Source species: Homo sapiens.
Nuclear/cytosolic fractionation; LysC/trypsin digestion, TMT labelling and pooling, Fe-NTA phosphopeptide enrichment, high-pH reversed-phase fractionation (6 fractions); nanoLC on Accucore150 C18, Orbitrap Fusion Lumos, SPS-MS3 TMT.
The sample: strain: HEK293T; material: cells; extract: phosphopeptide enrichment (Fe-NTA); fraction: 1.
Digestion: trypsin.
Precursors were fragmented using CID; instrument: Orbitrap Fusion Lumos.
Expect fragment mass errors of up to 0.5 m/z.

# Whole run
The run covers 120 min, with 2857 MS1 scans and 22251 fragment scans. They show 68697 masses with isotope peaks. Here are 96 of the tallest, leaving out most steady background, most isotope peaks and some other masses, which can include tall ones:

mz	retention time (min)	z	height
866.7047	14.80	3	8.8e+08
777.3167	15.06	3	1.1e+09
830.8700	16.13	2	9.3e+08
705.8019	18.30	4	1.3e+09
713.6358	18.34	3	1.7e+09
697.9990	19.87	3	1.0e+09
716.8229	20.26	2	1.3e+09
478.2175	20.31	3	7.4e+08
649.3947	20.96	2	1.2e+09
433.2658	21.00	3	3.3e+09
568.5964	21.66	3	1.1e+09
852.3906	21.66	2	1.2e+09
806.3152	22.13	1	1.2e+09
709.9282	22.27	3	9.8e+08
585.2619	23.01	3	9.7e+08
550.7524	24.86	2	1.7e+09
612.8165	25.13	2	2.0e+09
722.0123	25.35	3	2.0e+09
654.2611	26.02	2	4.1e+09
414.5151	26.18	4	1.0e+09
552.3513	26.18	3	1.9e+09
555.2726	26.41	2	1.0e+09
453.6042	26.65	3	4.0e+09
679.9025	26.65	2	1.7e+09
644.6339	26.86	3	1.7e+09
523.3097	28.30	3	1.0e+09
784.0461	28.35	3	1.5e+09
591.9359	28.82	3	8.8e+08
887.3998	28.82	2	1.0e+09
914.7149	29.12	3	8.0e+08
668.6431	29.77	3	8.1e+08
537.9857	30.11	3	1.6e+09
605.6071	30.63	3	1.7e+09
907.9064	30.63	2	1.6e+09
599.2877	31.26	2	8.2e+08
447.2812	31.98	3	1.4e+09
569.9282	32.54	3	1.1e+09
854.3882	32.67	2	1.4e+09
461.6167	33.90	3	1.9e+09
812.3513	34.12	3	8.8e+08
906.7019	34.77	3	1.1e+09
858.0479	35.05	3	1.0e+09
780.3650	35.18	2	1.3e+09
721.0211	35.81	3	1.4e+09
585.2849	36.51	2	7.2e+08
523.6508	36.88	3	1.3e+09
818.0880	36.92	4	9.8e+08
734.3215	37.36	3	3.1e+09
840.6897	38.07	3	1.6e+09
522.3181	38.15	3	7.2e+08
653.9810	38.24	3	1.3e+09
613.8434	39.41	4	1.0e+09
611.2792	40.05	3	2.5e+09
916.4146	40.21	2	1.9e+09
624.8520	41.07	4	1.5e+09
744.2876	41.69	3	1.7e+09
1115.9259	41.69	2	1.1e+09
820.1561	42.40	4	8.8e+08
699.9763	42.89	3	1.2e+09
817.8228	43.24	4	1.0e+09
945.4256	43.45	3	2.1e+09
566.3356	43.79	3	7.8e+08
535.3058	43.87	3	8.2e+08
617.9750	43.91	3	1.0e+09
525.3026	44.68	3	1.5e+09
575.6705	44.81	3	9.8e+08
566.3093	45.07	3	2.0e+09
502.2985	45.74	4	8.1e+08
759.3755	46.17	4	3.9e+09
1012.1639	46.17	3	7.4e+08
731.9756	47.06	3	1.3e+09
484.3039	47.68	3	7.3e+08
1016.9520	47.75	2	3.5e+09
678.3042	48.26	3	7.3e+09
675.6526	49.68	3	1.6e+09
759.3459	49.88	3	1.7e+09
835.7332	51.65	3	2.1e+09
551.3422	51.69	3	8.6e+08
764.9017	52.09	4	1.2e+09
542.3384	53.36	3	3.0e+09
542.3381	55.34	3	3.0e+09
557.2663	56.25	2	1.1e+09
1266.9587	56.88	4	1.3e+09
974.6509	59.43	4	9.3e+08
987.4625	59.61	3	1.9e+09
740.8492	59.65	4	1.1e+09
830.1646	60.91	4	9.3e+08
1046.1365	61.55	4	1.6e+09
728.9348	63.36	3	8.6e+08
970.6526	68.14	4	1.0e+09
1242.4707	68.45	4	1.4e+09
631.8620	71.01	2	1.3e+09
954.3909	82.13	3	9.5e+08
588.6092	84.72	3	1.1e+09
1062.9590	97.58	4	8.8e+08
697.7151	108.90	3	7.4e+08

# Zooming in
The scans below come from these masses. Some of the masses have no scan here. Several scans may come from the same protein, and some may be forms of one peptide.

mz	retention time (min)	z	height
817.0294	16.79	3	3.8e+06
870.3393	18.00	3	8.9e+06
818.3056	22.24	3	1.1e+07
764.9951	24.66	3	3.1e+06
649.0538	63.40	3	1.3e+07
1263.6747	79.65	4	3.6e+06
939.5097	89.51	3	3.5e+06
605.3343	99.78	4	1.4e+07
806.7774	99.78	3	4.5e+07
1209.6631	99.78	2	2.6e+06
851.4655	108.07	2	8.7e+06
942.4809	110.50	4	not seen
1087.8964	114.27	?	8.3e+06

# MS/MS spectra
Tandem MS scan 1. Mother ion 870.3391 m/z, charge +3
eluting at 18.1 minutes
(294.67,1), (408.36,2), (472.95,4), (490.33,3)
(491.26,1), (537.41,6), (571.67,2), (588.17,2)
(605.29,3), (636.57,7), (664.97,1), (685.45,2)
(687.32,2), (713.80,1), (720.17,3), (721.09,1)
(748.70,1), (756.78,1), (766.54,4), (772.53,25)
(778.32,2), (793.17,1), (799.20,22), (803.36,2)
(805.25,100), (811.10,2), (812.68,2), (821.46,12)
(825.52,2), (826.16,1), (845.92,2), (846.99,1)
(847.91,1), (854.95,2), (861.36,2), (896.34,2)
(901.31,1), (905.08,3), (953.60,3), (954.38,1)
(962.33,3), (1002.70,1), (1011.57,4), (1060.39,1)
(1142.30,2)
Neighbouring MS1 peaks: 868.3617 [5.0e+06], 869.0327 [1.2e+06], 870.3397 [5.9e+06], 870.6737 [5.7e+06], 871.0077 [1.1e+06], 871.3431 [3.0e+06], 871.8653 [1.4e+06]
Fragment assignments: b7^2+ at 537.41, y4 at 720.17, y2 at 490.33, y3 at 605.29, y4 isotope at 721.09, y2 isotope at 491.26
Hits:
* [+229.1629]-RSDVQEES[+79.9663]EGS[+79.9663]DT[+79.9663]DDNK[+229.1629] | 0.90
Source protein: Tyrosine-protein kinase BAZ1B (BAZ1B, Q9UIG0)

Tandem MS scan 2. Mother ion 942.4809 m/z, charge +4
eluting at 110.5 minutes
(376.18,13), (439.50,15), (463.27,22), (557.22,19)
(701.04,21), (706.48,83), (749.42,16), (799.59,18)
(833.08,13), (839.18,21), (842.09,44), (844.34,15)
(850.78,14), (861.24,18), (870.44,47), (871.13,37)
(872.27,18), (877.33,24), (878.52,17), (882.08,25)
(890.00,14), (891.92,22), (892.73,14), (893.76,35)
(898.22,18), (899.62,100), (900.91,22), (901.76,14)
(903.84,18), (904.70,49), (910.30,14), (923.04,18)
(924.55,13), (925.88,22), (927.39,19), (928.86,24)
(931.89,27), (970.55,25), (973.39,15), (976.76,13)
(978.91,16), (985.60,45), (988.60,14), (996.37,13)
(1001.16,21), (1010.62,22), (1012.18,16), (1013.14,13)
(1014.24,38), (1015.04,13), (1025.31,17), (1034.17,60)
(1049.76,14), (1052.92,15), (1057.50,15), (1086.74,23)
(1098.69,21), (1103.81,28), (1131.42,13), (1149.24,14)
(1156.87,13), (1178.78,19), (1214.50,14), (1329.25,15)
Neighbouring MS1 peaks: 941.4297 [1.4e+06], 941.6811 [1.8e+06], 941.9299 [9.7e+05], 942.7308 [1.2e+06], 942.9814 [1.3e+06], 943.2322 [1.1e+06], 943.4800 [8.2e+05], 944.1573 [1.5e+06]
Fragment assignments: y15^2+ at 899.62, b11^2+ at 706.48, b17^2+ at 1034.17, b14^2+ at 870.44, b16^2+ at 985.60, y17^2+ at 1014.24, b7 at 970.55, y2 at 463.27, b8 at 1098.69, y20^2+ at 1178.78, y21^2+ at 1214.50, y1 at 376.18
Hits:
* [+229.1629]-LAALQLMQQNASQLETPSSLENGGPSS[+79.9663]LESK[+229.1629] | 0.40
* [+229.1629]-LAALQLMQQNASQLETPSS[+79.9663]LENGGPSSLESK[+229.1629] | 0.20
* [+229.1629]-LAALQLMQQNASQLETPSSLENGGPS[+79.9663]SLESK[+229.1629] | 0.15
* [+229.1629]-LAALQLMQQNASQLETPS[+79.9663]SLENGGPSSLESK[+229.1629] | 0.10
Source protein: Clustered mitochondria protein homolog (CLUH, O75153)

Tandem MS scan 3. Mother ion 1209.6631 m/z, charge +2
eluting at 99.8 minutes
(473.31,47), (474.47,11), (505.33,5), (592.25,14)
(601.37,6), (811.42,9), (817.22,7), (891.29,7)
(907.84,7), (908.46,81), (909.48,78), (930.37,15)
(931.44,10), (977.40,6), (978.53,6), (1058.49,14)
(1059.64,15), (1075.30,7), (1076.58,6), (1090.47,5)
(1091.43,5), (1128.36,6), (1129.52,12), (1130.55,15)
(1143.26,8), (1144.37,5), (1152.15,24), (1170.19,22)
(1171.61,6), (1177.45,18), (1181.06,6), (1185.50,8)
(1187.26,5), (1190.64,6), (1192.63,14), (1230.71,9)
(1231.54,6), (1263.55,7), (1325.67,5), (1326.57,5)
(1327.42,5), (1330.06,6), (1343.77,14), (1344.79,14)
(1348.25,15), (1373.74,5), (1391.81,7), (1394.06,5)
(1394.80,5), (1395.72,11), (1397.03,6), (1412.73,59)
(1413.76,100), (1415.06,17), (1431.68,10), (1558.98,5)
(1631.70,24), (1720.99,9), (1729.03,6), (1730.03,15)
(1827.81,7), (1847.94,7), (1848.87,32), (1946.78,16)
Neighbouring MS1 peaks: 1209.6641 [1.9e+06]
Fragment assignments: y6 at 908.46, b11-H3PO4 at 1412.73, y2 at 473.31, y13 at 1730.03, b6 at 930.37, b3 at 592.25, b7 at 1058.49, b10 at 1343.77, b10 isotope at 1344.79, b8 at 1129.52, y2 isotope at 474.47, b6 isotope at 931.44, y5 at 811.42, b9 at 1230.71, b15-H3PO4 at 1847.94, b5 at 817.22, b9 isotope at 1231.54, y3 at 601.37, y7-H3PO4 at 977.40, y14-H3PO4 at 1729.03, y8-NH3 at 1171.61, b10-NH3 at 1326.57, b2 at 505.33, b10-H2O at 1325.67, b10-NH3 isotope at 1327.42, y8-H3PO4 at 1090.47
Hits:
* [+229.1629]-FQSPQIQATIS[+79.9663]PPLQPK[+229.1629] | 0.99
Source protein: ATP-dependent RNA helicase DHX29 (DHX29, Q7Z478)

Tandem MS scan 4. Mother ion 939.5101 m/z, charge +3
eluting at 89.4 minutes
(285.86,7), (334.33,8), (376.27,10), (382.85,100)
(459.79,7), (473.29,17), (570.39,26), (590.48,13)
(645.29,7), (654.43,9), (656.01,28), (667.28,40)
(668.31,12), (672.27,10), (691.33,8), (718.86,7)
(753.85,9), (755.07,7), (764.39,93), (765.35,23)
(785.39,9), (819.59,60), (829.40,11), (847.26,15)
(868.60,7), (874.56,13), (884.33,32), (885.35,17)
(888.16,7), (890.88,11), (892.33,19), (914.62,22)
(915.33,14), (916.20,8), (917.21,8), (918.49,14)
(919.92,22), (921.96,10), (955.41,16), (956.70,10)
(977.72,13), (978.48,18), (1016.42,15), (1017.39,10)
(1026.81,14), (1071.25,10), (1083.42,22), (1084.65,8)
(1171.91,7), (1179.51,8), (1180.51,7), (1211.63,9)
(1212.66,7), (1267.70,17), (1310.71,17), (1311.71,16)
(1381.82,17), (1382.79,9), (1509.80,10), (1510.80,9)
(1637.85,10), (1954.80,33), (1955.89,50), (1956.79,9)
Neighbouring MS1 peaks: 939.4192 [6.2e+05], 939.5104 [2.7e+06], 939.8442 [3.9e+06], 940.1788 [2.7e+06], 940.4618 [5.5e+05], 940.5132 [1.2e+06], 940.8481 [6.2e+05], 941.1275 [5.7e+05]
Fragment assignments: y5^2+ at 382.85, y5 at 764.39, b13^2+ at 819.59, y4 at 667.28, b16-H3PO4 at 1954.80, b6 at 884.33, b10^2+ at 656.01, y3 at 570.39, y5 isotope at 765.35, b8 at 1083.42, b16-H3PO4^2+ at 978.48, y2 at 473.29, b11 at 1381.82, b6 isotope at 885.35, b10 at 1310.71, b10 isotope at 1311.71, b7 at 955.41, y7 at 1016.42, y6-H3PO4 at 847.26, b16^2+ or b17-H3PO4^2+ at 1026.81, y7-H3PO4 at 918.49, y8^2+ at 590.48, y4 isotope at 668.31, b12 at 1509.80, b4 at 672.27, b13 at 1637.85, y1 at 376.27, y7 isotope at 1017.39, b9 at 1211.63, y9^2+ or b4-H2O at 654.43, b5 at 785.39, y11^2+ at 753.85, b11 isotope at 1382.79, b12 isotope at 1510.80, y4^2+ at 334.33, y8 at 1179.51, b11^2+ at 691.33, y3^2+ at 285.86, y10^2+ at 718.86, b9 isotope at 1212.66, y7-H3PO4^2+ at 459.79
Hits:
* [+229.1629]-INSQLVAQQVAQQYAT[+79.9663]PPPPK[+229.1629] | 0.99
Source protein: RING1 and YY1-binding protein (RYBP, Q8N488)

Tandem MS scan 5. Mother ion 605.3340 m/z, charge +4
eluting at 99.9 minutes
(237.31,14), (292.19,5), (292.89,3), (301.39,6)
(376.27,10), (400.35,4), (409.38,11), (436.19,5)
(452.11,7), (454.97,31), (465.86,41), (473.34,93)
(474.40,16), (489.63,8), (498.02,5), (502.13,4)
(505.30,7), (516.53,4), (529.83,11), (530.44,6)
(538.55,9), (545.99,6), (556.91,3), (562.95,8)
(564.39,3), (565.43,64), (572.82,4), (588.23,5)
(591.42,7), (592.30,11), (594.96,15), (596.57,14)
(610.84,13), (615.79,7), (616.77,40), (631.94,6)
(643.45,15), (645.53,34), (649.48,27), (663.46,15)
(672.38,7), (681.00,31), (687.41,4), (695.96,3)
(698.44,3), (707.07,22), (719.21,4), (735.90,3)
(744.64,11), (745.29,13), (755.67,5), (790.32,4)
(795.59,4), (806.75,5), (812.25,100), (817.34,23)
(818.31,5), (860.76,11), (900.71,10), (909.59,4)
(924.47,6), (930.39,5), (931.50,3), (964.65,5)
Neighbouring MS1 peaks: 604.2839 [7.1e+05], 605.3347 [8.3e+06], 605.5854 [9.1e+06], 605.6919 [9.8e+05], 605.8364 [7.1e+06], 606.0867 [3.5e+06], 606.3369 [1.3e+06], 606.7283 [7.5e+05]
The same neutral mass as scan 3, at another charge and at about the same time. The peaks in common include that scan's b2, b3, b5, b6 and y2.
Fragment assignments: y2 at 473.34, b8^2+ at 565.43, b6^2+ at 465.86, y9^2+ at 645.53, y6^2+ at 454.97, y10^2+ at 681.00, b5 at 817.34, b11-H3PO4^2+ at 707.07, y2 isotope at 474.40, b10-H2O^2+ at 663.46, y8^2+ at 594.96, y2^2+ at 237.31, y9-H3PO4^2+ at 596.57, y11^2+ at 745.29, b3 at 592.30, b14-H3PO4^2+ at 860.76, b5^2+ at 409.38, b14-H2O^2+ at 900.71, y1 at 376.27, y7^2+ at 538.55, b2 at 505.30, b9^2+ at 615.79, b15-H3PO4^2+ at 924.47, y10-H3PO4^2+ at 631.94, y8-H3PO4^2+ at 545.99, b5 isotope at 818.31, b6 at 930.39, b14^2+ at 909.59, a3 at 564.39, b6 isotope at 931.50, y11-H3PO4^2+ at 695.96
Hits:
* [+229.1629]-FQSPQIQATIS[+79.9663]PPLQPK[+229.1629] | 0.98
Source protein: ATP-dependent RNA helicase DHX29 (DHX29, Q7Z478)

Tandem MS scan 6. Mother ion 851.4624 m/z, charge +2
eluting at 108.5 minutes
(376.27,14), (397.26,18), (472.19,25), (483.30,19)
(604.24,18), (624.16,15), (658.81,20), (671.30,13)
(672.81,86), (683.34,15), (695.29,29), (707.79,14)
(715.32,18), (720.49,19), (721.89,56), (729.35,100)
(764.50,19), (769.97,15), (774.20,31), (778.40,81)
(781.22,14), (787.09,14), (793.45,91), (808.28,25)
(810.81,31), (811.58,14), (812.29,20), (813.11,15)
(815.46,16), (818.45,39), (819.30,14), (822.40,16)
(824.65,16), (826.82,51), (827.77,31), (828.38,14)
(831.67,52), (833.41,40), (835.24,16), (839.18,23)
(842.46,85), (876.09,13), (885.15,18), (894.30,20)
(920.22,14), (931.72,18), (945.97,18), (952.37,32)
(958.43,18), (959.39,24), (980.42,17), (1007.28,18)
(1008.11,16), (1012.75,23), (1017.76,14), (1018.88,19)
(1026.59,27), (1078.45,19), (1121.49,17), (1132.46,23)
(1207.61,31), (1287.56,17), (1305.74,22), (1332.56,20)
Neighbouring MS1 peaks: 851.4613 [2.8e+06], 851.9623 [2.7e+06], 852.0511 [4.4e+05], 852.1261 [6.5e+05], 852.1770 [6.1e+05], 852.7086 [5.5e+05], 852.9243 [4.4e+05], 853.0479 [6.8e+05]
Fragment assignments: b12-H3PO4^2+ at 729.35, b11-H3PO4^2+ at 672.81, parent-H2O^2+ at 842.46, b12^2+ at 778.40, b11^2+ at 721.89, b10-H3PO4 at 1207.61, y6 at 695.29, y7 at 808.28, b10 at 1305.74, b6 at 894.30, b3-H3PO4 at 483.30, b8 at 1078.45, b7 at 1007.28, y3 at 397.26, b8-H3PO4 at 980.42, b10-H2O or y12-H3PO4 at 1287.56, y10 at 1121.49, b5-H3PO4 at 683.34, y5 at 624.16, b5 at 781.22
Hits:
* [+229.1629]-SPS[+79.9663]SLLIANLHLQ | 0.50
* [+229.1629]-S[+79.9663]PSSLLIANLHLQ | 0.40
* [+229.1629]-SPSS[+79.9663]LLIANLHLQ | 0.10
Source protein: Protein FAM91A1 (FAM91A1, Q658Y4)

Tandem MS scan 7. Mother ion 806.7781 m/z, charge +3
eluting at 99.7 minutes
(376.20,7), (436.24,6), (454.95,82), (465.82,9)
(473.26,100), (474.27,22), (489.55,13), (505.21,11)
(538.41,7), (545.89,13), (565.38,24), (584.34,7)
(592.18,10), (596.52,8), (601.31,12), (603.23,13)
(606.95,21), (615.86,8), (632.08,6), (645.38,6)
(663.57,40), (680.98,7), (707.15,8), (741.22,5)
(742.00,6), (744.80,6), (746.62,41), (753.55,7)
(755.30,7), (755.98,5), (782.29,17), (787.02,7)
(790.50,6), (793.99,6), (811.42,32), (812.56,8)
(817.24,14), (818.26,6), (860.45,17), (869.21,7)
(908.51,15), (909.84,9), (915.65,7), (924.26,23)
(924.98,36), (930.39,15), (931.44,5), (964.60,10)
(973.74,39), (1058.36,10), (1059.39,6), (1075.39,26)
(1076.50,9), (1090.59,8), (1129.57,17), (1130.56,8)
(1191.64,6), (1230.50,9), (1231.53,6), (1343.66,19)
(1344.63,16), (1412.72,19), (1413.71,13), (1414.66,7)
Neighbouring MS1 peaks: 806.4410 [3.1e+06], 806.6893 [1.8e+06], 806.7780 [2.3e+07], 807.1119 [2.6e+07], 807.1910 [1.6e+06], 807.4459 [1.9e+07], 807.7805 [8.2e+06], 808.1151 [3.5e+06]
Same neutral mass as scan 3, in a different charge state and at about the same time. Recurring here: that scan's b6, b8, b9, b10, y2, y3, y5 and y6.
Fragment assignments: y2 at 473.26, y6^2+ at 454.95, b11-H2O^2+ at 746.62, b10-H2O^2+ at 663.57, b15^2+ at 973.74, b15-H3PO4^2+ at 924.98, y5 at 811.42, y7 at 1075.39, b8^2+ at 565.38, y2 isotope at 474.27, b9-H2O^2+ at 606.95, b11-H3PO4 at 1412.72, b10 at 1343.66, b8 at 1129.57, b14-H3PO4^2+ at 860.45, b10 isotope at 1344.63, b6 at 930.39, y6 at 908.51, b5 at 817.24, y8-H3PO4^2+ at 545.89, b11-H3PO4 isotope at 1413.71, y3 at 601.31, b2 at 505.21, b3 at 592.18, b15-H2O^2+ at 964.60, y7 isotope at 1076.50, b14^2+ at 909.84, b9 at 1230.50, b6^2+ at 465.82, b9^2+ at 615.86, y5 isotope at 812.56, y9-H3PO4^2+ at 596.52, y8-H3PO4 at 1090.59, b8 isotope at 1130.56, y7^2+ at 538.41, y1 at 376.20, b12-H3PO4^2+ at 755.30, y3-NH3 at 584.34, y10^2+ at 680.98, b9 isotope at 1231.53, y9-H3PO4 at 1191.64, y10-H3PO4^2+ at 632.08, b5 isotope at 818.26, y11^2+ at 744.80, y9^2+ at 645.38, b6 isotope at 931.44
Hits:
* [+229.1629]-FQSPQIQATIS[+79.9663]PPLQPK[+229.1629] | 0.99
Source protein: ATP-dependent RNA helicase DHX29 (DHX29, Q7Z478)

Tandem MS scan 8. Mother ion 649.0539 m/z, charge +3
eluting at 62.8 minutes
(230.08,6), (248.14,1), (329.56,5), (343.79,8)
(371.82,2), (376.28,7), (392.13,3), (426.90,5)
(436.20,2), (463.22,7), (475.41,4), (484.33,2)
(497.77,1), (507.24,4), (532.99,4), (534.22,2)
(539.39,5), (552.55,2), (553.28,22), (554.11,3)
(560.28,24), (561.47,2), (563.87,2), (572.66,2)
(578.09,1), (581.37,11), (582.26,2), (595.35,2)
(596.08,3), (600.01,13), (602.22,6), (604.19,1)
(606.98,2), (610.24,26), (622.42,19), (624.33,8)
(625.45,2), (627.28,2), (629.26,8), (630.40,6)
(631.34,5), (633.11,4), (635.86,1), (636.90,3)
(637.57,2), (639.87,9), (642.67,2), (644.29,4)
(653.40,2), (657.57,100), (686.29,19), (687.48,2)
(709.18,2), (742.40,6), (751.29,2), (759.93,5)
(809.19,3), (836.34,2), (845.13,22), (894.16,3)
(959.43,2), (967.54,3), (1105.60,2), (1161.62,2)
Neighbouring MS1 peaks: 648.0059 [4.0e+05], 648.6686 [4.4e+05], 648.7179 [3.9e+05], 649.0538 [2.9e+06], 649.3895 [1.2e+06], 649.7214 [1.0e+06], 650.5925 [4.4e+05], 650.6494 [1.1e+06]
Fragment assignments: b7^2+ at 610.24, y3 at 560.28, b6^2+ at 553.28, b2 at 686.29, y9-H3PO4^2+ at 581.37, y4-H3PO4 at 629.26, b2^2+ at 343.79, y1 at 376.28, y2 at 463.22, y10-H3PO4^2+ at 759.93, b8-H3PO4^2+ at 644.29, y7-H3PO4 at 967.54, y10^2+ at 809.19, y5-H3PO4^2+ at 371.82, b6 at 1105.60, b2 isotope at 687.48, y7-H3PO4^2+ at 484.33, y3 isotope at 561.47, y9-H3PO4 at 1161.62
Hits:
* [+229.1629]-VK[+229.1629]PPPQIS[+79.9663]PSK[+229.1629] | 0.95
Source protein: BCAS3 microtubule associated cell migration factor (BCAS3, Q9H6U6)

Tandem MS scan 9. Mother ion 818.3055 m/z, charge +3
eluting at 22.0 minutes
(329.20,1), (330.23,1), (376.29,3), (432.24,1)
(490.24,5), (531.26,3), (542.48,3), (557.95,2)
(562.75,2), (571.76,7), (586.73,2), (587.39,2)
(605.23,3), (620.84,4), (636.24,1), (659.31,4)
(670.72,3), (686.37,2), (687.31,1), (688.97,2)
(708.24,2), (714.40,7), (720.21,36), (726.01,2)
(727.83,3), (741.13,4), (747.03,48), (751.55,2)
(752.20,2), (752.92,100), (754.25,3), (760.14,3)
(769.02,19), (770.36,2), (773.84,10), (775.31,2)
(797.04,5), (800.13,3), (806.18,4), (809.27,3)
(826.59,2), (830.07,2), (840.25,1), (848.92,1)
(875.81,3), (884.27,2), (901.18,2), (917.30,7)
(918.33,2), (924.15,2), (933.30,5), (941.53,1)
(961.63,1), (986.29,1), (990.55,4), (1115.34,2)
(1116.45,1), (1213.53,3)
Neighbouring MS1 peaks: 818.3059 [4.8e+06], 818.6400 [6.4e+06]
Compared with scan 1, this peptide measures about 156.10 Da lighter. The peaks in common include scan 1's y2, y3 and y4.
Fragment assignments: y4 at 720.21, y10^2+ at 769.02, b6 at 917.30, y8-H3PO4^2+ at 571.76, y2 at 490.24, b14-H3PO4^2+ at 933.30, y8^2+ at 620.84, b4 at 659.31, b15-H3PO4^2+ at 990.55, y1 at 376.29, b3 at 531.26, b11-H3PO4^2+ at 727.83, b8 at 1213.53, y3 at 605.23, b13-H3PO4^2+ at 875.81, b5-H2O at 770.36, b8-H3PO4 at 1115.34, y5 at 901.18, b8-H3PO4 isotope at 1116.45
Hits:
* [+229.1629]-SDVQEES[+79.9663]EGS[+79.9663]DT[+79.9663]DDNK[+229.1629] | 0.95
Source protein: Tyrosine-protein kinase BAZ1B (BAZ1B, Q9UIG0)

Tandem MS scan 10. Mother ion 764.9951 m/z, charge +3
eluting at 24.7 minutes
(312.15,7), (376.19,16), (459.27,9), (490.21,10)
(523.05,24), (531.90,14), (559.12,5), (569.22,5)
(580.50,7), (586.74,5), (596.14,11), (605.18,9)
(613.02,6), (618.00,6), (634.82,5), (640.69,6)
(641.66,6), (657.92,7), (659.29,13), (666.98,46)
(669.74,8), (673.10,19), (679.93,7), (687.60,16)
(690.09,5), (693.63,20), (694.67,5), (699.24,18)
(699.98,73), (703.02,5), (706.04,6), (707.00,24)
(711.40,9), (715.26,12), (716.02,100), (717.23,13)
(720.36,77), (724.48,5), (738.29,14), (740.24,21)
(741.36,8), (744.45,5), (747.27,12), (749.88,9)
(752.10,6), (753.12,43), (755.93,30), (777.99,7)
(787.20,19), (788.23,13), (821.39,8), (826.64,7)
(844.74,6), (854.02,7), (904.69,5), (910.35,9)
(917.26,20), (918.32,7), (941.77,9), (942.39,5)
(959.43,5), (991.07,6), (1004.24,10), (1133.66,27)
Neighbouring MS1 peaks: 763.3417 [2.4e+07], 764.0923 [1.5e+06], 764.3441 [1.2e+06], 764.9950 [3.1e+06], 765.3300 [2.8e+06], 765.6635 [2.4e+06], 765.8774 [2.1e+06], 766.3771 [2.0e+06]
Relative to scan 9, this peptide measures about 159.93 Da lighter. Shared peaks include that scan's b4, b6, y1, y2, y3 and y4.
Fragment assignments: y4 at 720.36, y11^2+ at 753.12, b6 at 917.26, b12^2+ at 787.20, b11-H3PO4^2+ at 687.60, y1 at 376.19, b12-H3PO4^2+ at 738.29, y8-H3PO4^2+ at 531.90, b4 at 659.29, b9^2+ or y9-H3PO4^2+ at 596.14, b7 at 1004.24, y2 at 490.21, y3 at 605.18, b15-H3PO4^2+ at 910.35, y5 at 821.39, b13^2+ at 844.74, b9-H2O^2+ at 586.74, b15^2+ at 959.43
Hits:
* [+229.1629]-SDVQEESEGS[+79.9663]DTDDNK[+229.1629] | 0.90
* [+229.1629]-SDVQEES[+79.9663]EGSDTDDNK[+229.1629] | 0.05
Source protein: Tyrosine-protein kinase BAZ1B (BAZ1B, Q9UIG0)

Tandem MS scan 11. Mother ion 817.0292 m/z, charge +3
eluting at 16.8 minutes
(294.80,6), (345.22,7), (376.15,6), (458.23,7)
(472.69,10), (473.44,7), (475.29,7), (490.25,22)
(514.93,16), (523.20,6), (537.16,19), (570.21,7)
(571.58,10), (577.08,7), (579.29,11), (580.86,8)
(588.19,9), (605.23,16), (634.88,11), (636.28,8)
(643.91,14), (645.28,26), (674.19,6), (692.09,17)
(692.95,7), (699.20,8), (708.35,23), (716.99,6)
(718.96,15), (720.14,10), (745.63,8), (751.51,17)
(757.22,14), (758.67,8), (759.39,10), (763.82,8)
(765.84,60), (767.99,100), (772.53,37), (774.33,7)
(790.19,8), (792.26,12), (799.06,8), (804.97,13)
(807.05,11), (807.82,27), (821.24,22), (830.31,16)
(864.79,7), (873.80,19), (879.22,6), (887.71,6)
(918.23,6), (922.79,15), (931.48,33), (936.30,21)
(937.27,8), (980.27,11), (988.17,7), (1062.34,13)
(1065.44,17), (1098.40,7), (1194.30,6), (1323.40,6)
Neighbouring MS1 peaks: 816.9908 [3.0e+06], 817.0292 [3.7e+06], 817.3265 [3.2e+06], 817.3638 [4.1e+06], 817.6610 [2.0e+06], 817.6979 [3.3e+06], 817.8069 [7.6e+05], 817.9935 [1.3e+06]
Relative to scan 1, the neutral mass is about 159.93 Da lighter. The peaks in common include that scan's b7^2+, y2 and y3.
Fragment assignments: b12-H3PO4^2+ at 765.84, y14^2+ or b15-H3PO4^2+ at 931.48, y9^2+ or b9^2+ at 645.28, b11-H3PO4^2+ at 708.35, y2 at 490.25, y5 at 821.24, y6 at 936.30, b14-H3PO4^2+ at 873.80, b7^2+ at 537.16, y3 at 605.23, b11^2+ at 757.22, y8-H3PO4 at 1062.34, b6^2+ at 472.69, b3 at 588.19, y8^2+ or b8^2+ at 580.86, b9-H2O^2+ or y9-H2O^2+ at 636.28, y6 isotope at 937.27, b3-H2O at 570.21, b16-H3PO4^2+ at 988.17, y6-H2O at 918.23, b3^2+ at 294.80, y1 at 376.15
Hits:
* [+229.1629]-RSDVQEESEGS[+79.9663]DTDDNK[+229.1629] | 0.90
* [+229.1629]-RSDVQEES[+79.9663]EGSDTDDNK[+229.1629] | 0.05
Source protein: Tyrosine-protein kinase BAZ1B (BAZ1B, Q9UIG0)

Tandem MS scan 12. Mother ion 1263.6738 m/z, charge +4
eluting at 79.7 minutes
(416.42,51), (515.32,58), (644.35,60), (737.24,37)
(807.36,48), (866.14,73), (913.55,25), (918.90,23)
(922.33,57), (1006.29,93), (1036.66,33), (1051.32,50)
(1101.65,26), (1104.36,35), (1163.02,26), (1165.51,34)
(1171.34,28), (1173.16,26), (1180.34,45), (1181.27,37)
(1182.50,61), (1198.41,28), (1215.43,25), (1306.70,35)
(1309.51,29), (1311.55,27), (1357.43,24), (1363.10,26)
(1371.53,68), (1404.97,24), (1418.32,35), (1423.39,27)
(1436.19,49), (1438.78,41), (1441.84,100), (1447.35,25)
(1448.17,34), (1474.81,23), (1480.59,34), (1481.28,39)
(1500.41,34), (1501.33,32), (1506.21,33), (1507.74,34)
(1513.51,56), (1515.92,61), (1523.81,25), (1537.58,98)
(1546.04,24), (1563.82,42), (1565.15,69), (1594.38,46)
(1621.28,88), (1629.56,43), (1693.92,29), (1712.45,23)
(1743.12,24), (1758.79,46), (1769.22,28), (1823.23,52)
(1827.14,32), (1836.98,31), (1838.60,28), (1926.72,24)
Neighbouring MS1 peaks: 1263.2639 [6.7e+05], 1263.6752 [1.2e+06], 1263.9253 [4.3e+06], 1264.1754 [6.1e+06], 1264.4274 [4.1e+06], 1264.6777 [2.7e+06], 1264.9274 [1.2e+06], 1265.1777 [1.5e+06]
Fragment assignments: y23^2+ at 1441.84, y26^2+ at 1621.28, b23-H3PO4^2+ at 1565.15, b20-H3PO4^2+ at 1371.53, y6 at 644.35, y5 at 515.32, y8 at 922.33, b27-H3PO4^2+ at 1823.23, y4 at 416.42, y9 at 1051.32, b21-H3PO4^2+ at 1436.19, y7 at 807.36, b26-H3PO4^2+ at 1758.79, y10 at 1180.34, b24-H3PO4^2+ at 1629.56, y25^2+ at 1563.82, y12 at 1438.78, b4 at 737.24, y10 isotope at 1181.27, b7 at 1104.36, b22-H3PO4^2+ at 1500.41, y24^2+ at 1506.21, b25-H3PO4^2+ at 1693.92, y11 at 1309.51, y28^2+ at 1769.22, y19^2+ at 1171.34, y15^2+ at 913.55, b13 at 1926.72, b25^2+ at 1743.12
Hits:
* [+229.1629]-NYTEES[+79.9663]AS[+79.9663]EDS[+79.9663]EDDES[+79.9663]DEEEEEEEEEEEEEDYEVAGLR | 0.65
* [+229.1629]-NYT[+79.9663]EESAS[+79.9663]EDS[+79.9663]EDDES[+79.9663]DEEEEEEEEEEEEEDYEVAGLR | 0.05
Source protein: Tyrosine-protein kinase BAZ1B (BAZ1B, Q9UIG0), if the peptide is right

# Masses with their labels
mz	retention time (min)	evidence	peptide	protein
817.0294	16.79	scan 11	[+229.1629]-RSDVQEESEGS[+79.9663]DTDDNK[+229.1629] (site uncertain)	BAZ1B
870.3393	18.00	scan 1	[+229.1629]-RSDVQEES[+79.9663]EGS[+79.9663]DT[+79.9663]DDNK[+229.1629]	BAZ1B
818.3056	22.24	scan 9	[+229.1629]-SDVQEES[+79.9663]EGS[+79.9663]DT[+79.9663]DDNK[+229.1629]	BAZ1B
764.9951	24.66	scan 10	[+229.1629]-SDVQEESEGS[+79.9663]DTDDNK[+229.1629] (site uncertain)	BAZ1B
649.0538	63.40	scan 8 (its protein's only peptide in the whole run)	[+229.1629]-VK[+229.1629]PPPQIS[+79.9663]PSK[+229.1629]	BCAS3 (rests on one peptide)
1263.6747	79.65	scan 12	[+229.1629]-NYTEES[+79.9663]AS[+79.9663]EDS[+79.9663]EDDES[+79.9663]DEEEEEEEEEEEEEDYEVAGLR (uncertain)	BAZ1B, if the peptide is right
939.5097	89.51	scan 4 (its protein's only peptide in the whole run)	[+229.1629]-INSQLVAQQVAQQYAT[+79.9663]PPPPK[+229.1629]	RYBP (rests on one peptide)
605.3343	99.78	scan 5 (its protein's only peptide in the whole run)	[+229.1629]-FQSPQIQATIS[+79.9663]PPLQPK[+229.1629]	DHX29 (rests on one peptide)
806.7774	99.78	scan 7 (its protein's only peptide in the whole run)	[+229.1629]-FQSPQIQATIS[+79.9663]PPLQPK[+229.1629]	DHX29 (rests on one peptide)
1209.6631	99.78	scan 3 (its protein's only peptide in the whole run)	[+229.1629]-FQSPQIQATIS[+79.9663]PPLQPK[+229.1629]	DHX29 (rests on one peptide)
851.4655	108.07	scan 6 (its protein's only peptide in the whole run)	[+229.1629]-SPS[+79.9663]SLLIANLHLQ (site uncertain)	FAM91A1 (rests on one peptide)
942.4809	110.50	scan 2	[+229.1629]-LAALQLMQQNASQLETPSSLENGGPSS[+79.9663]LESK[+229.1629] (site uncertain)	CLUH
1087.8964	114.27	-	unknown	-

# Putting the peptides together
- Scans 1, 9, 10 and 11: 2 peptides of Tyrosine-protein kinase BAZ1B (BAZ1B, Q9UIG0). These scans cover residues 698-714 of its 1483 residues. Scan 12 may belong here too.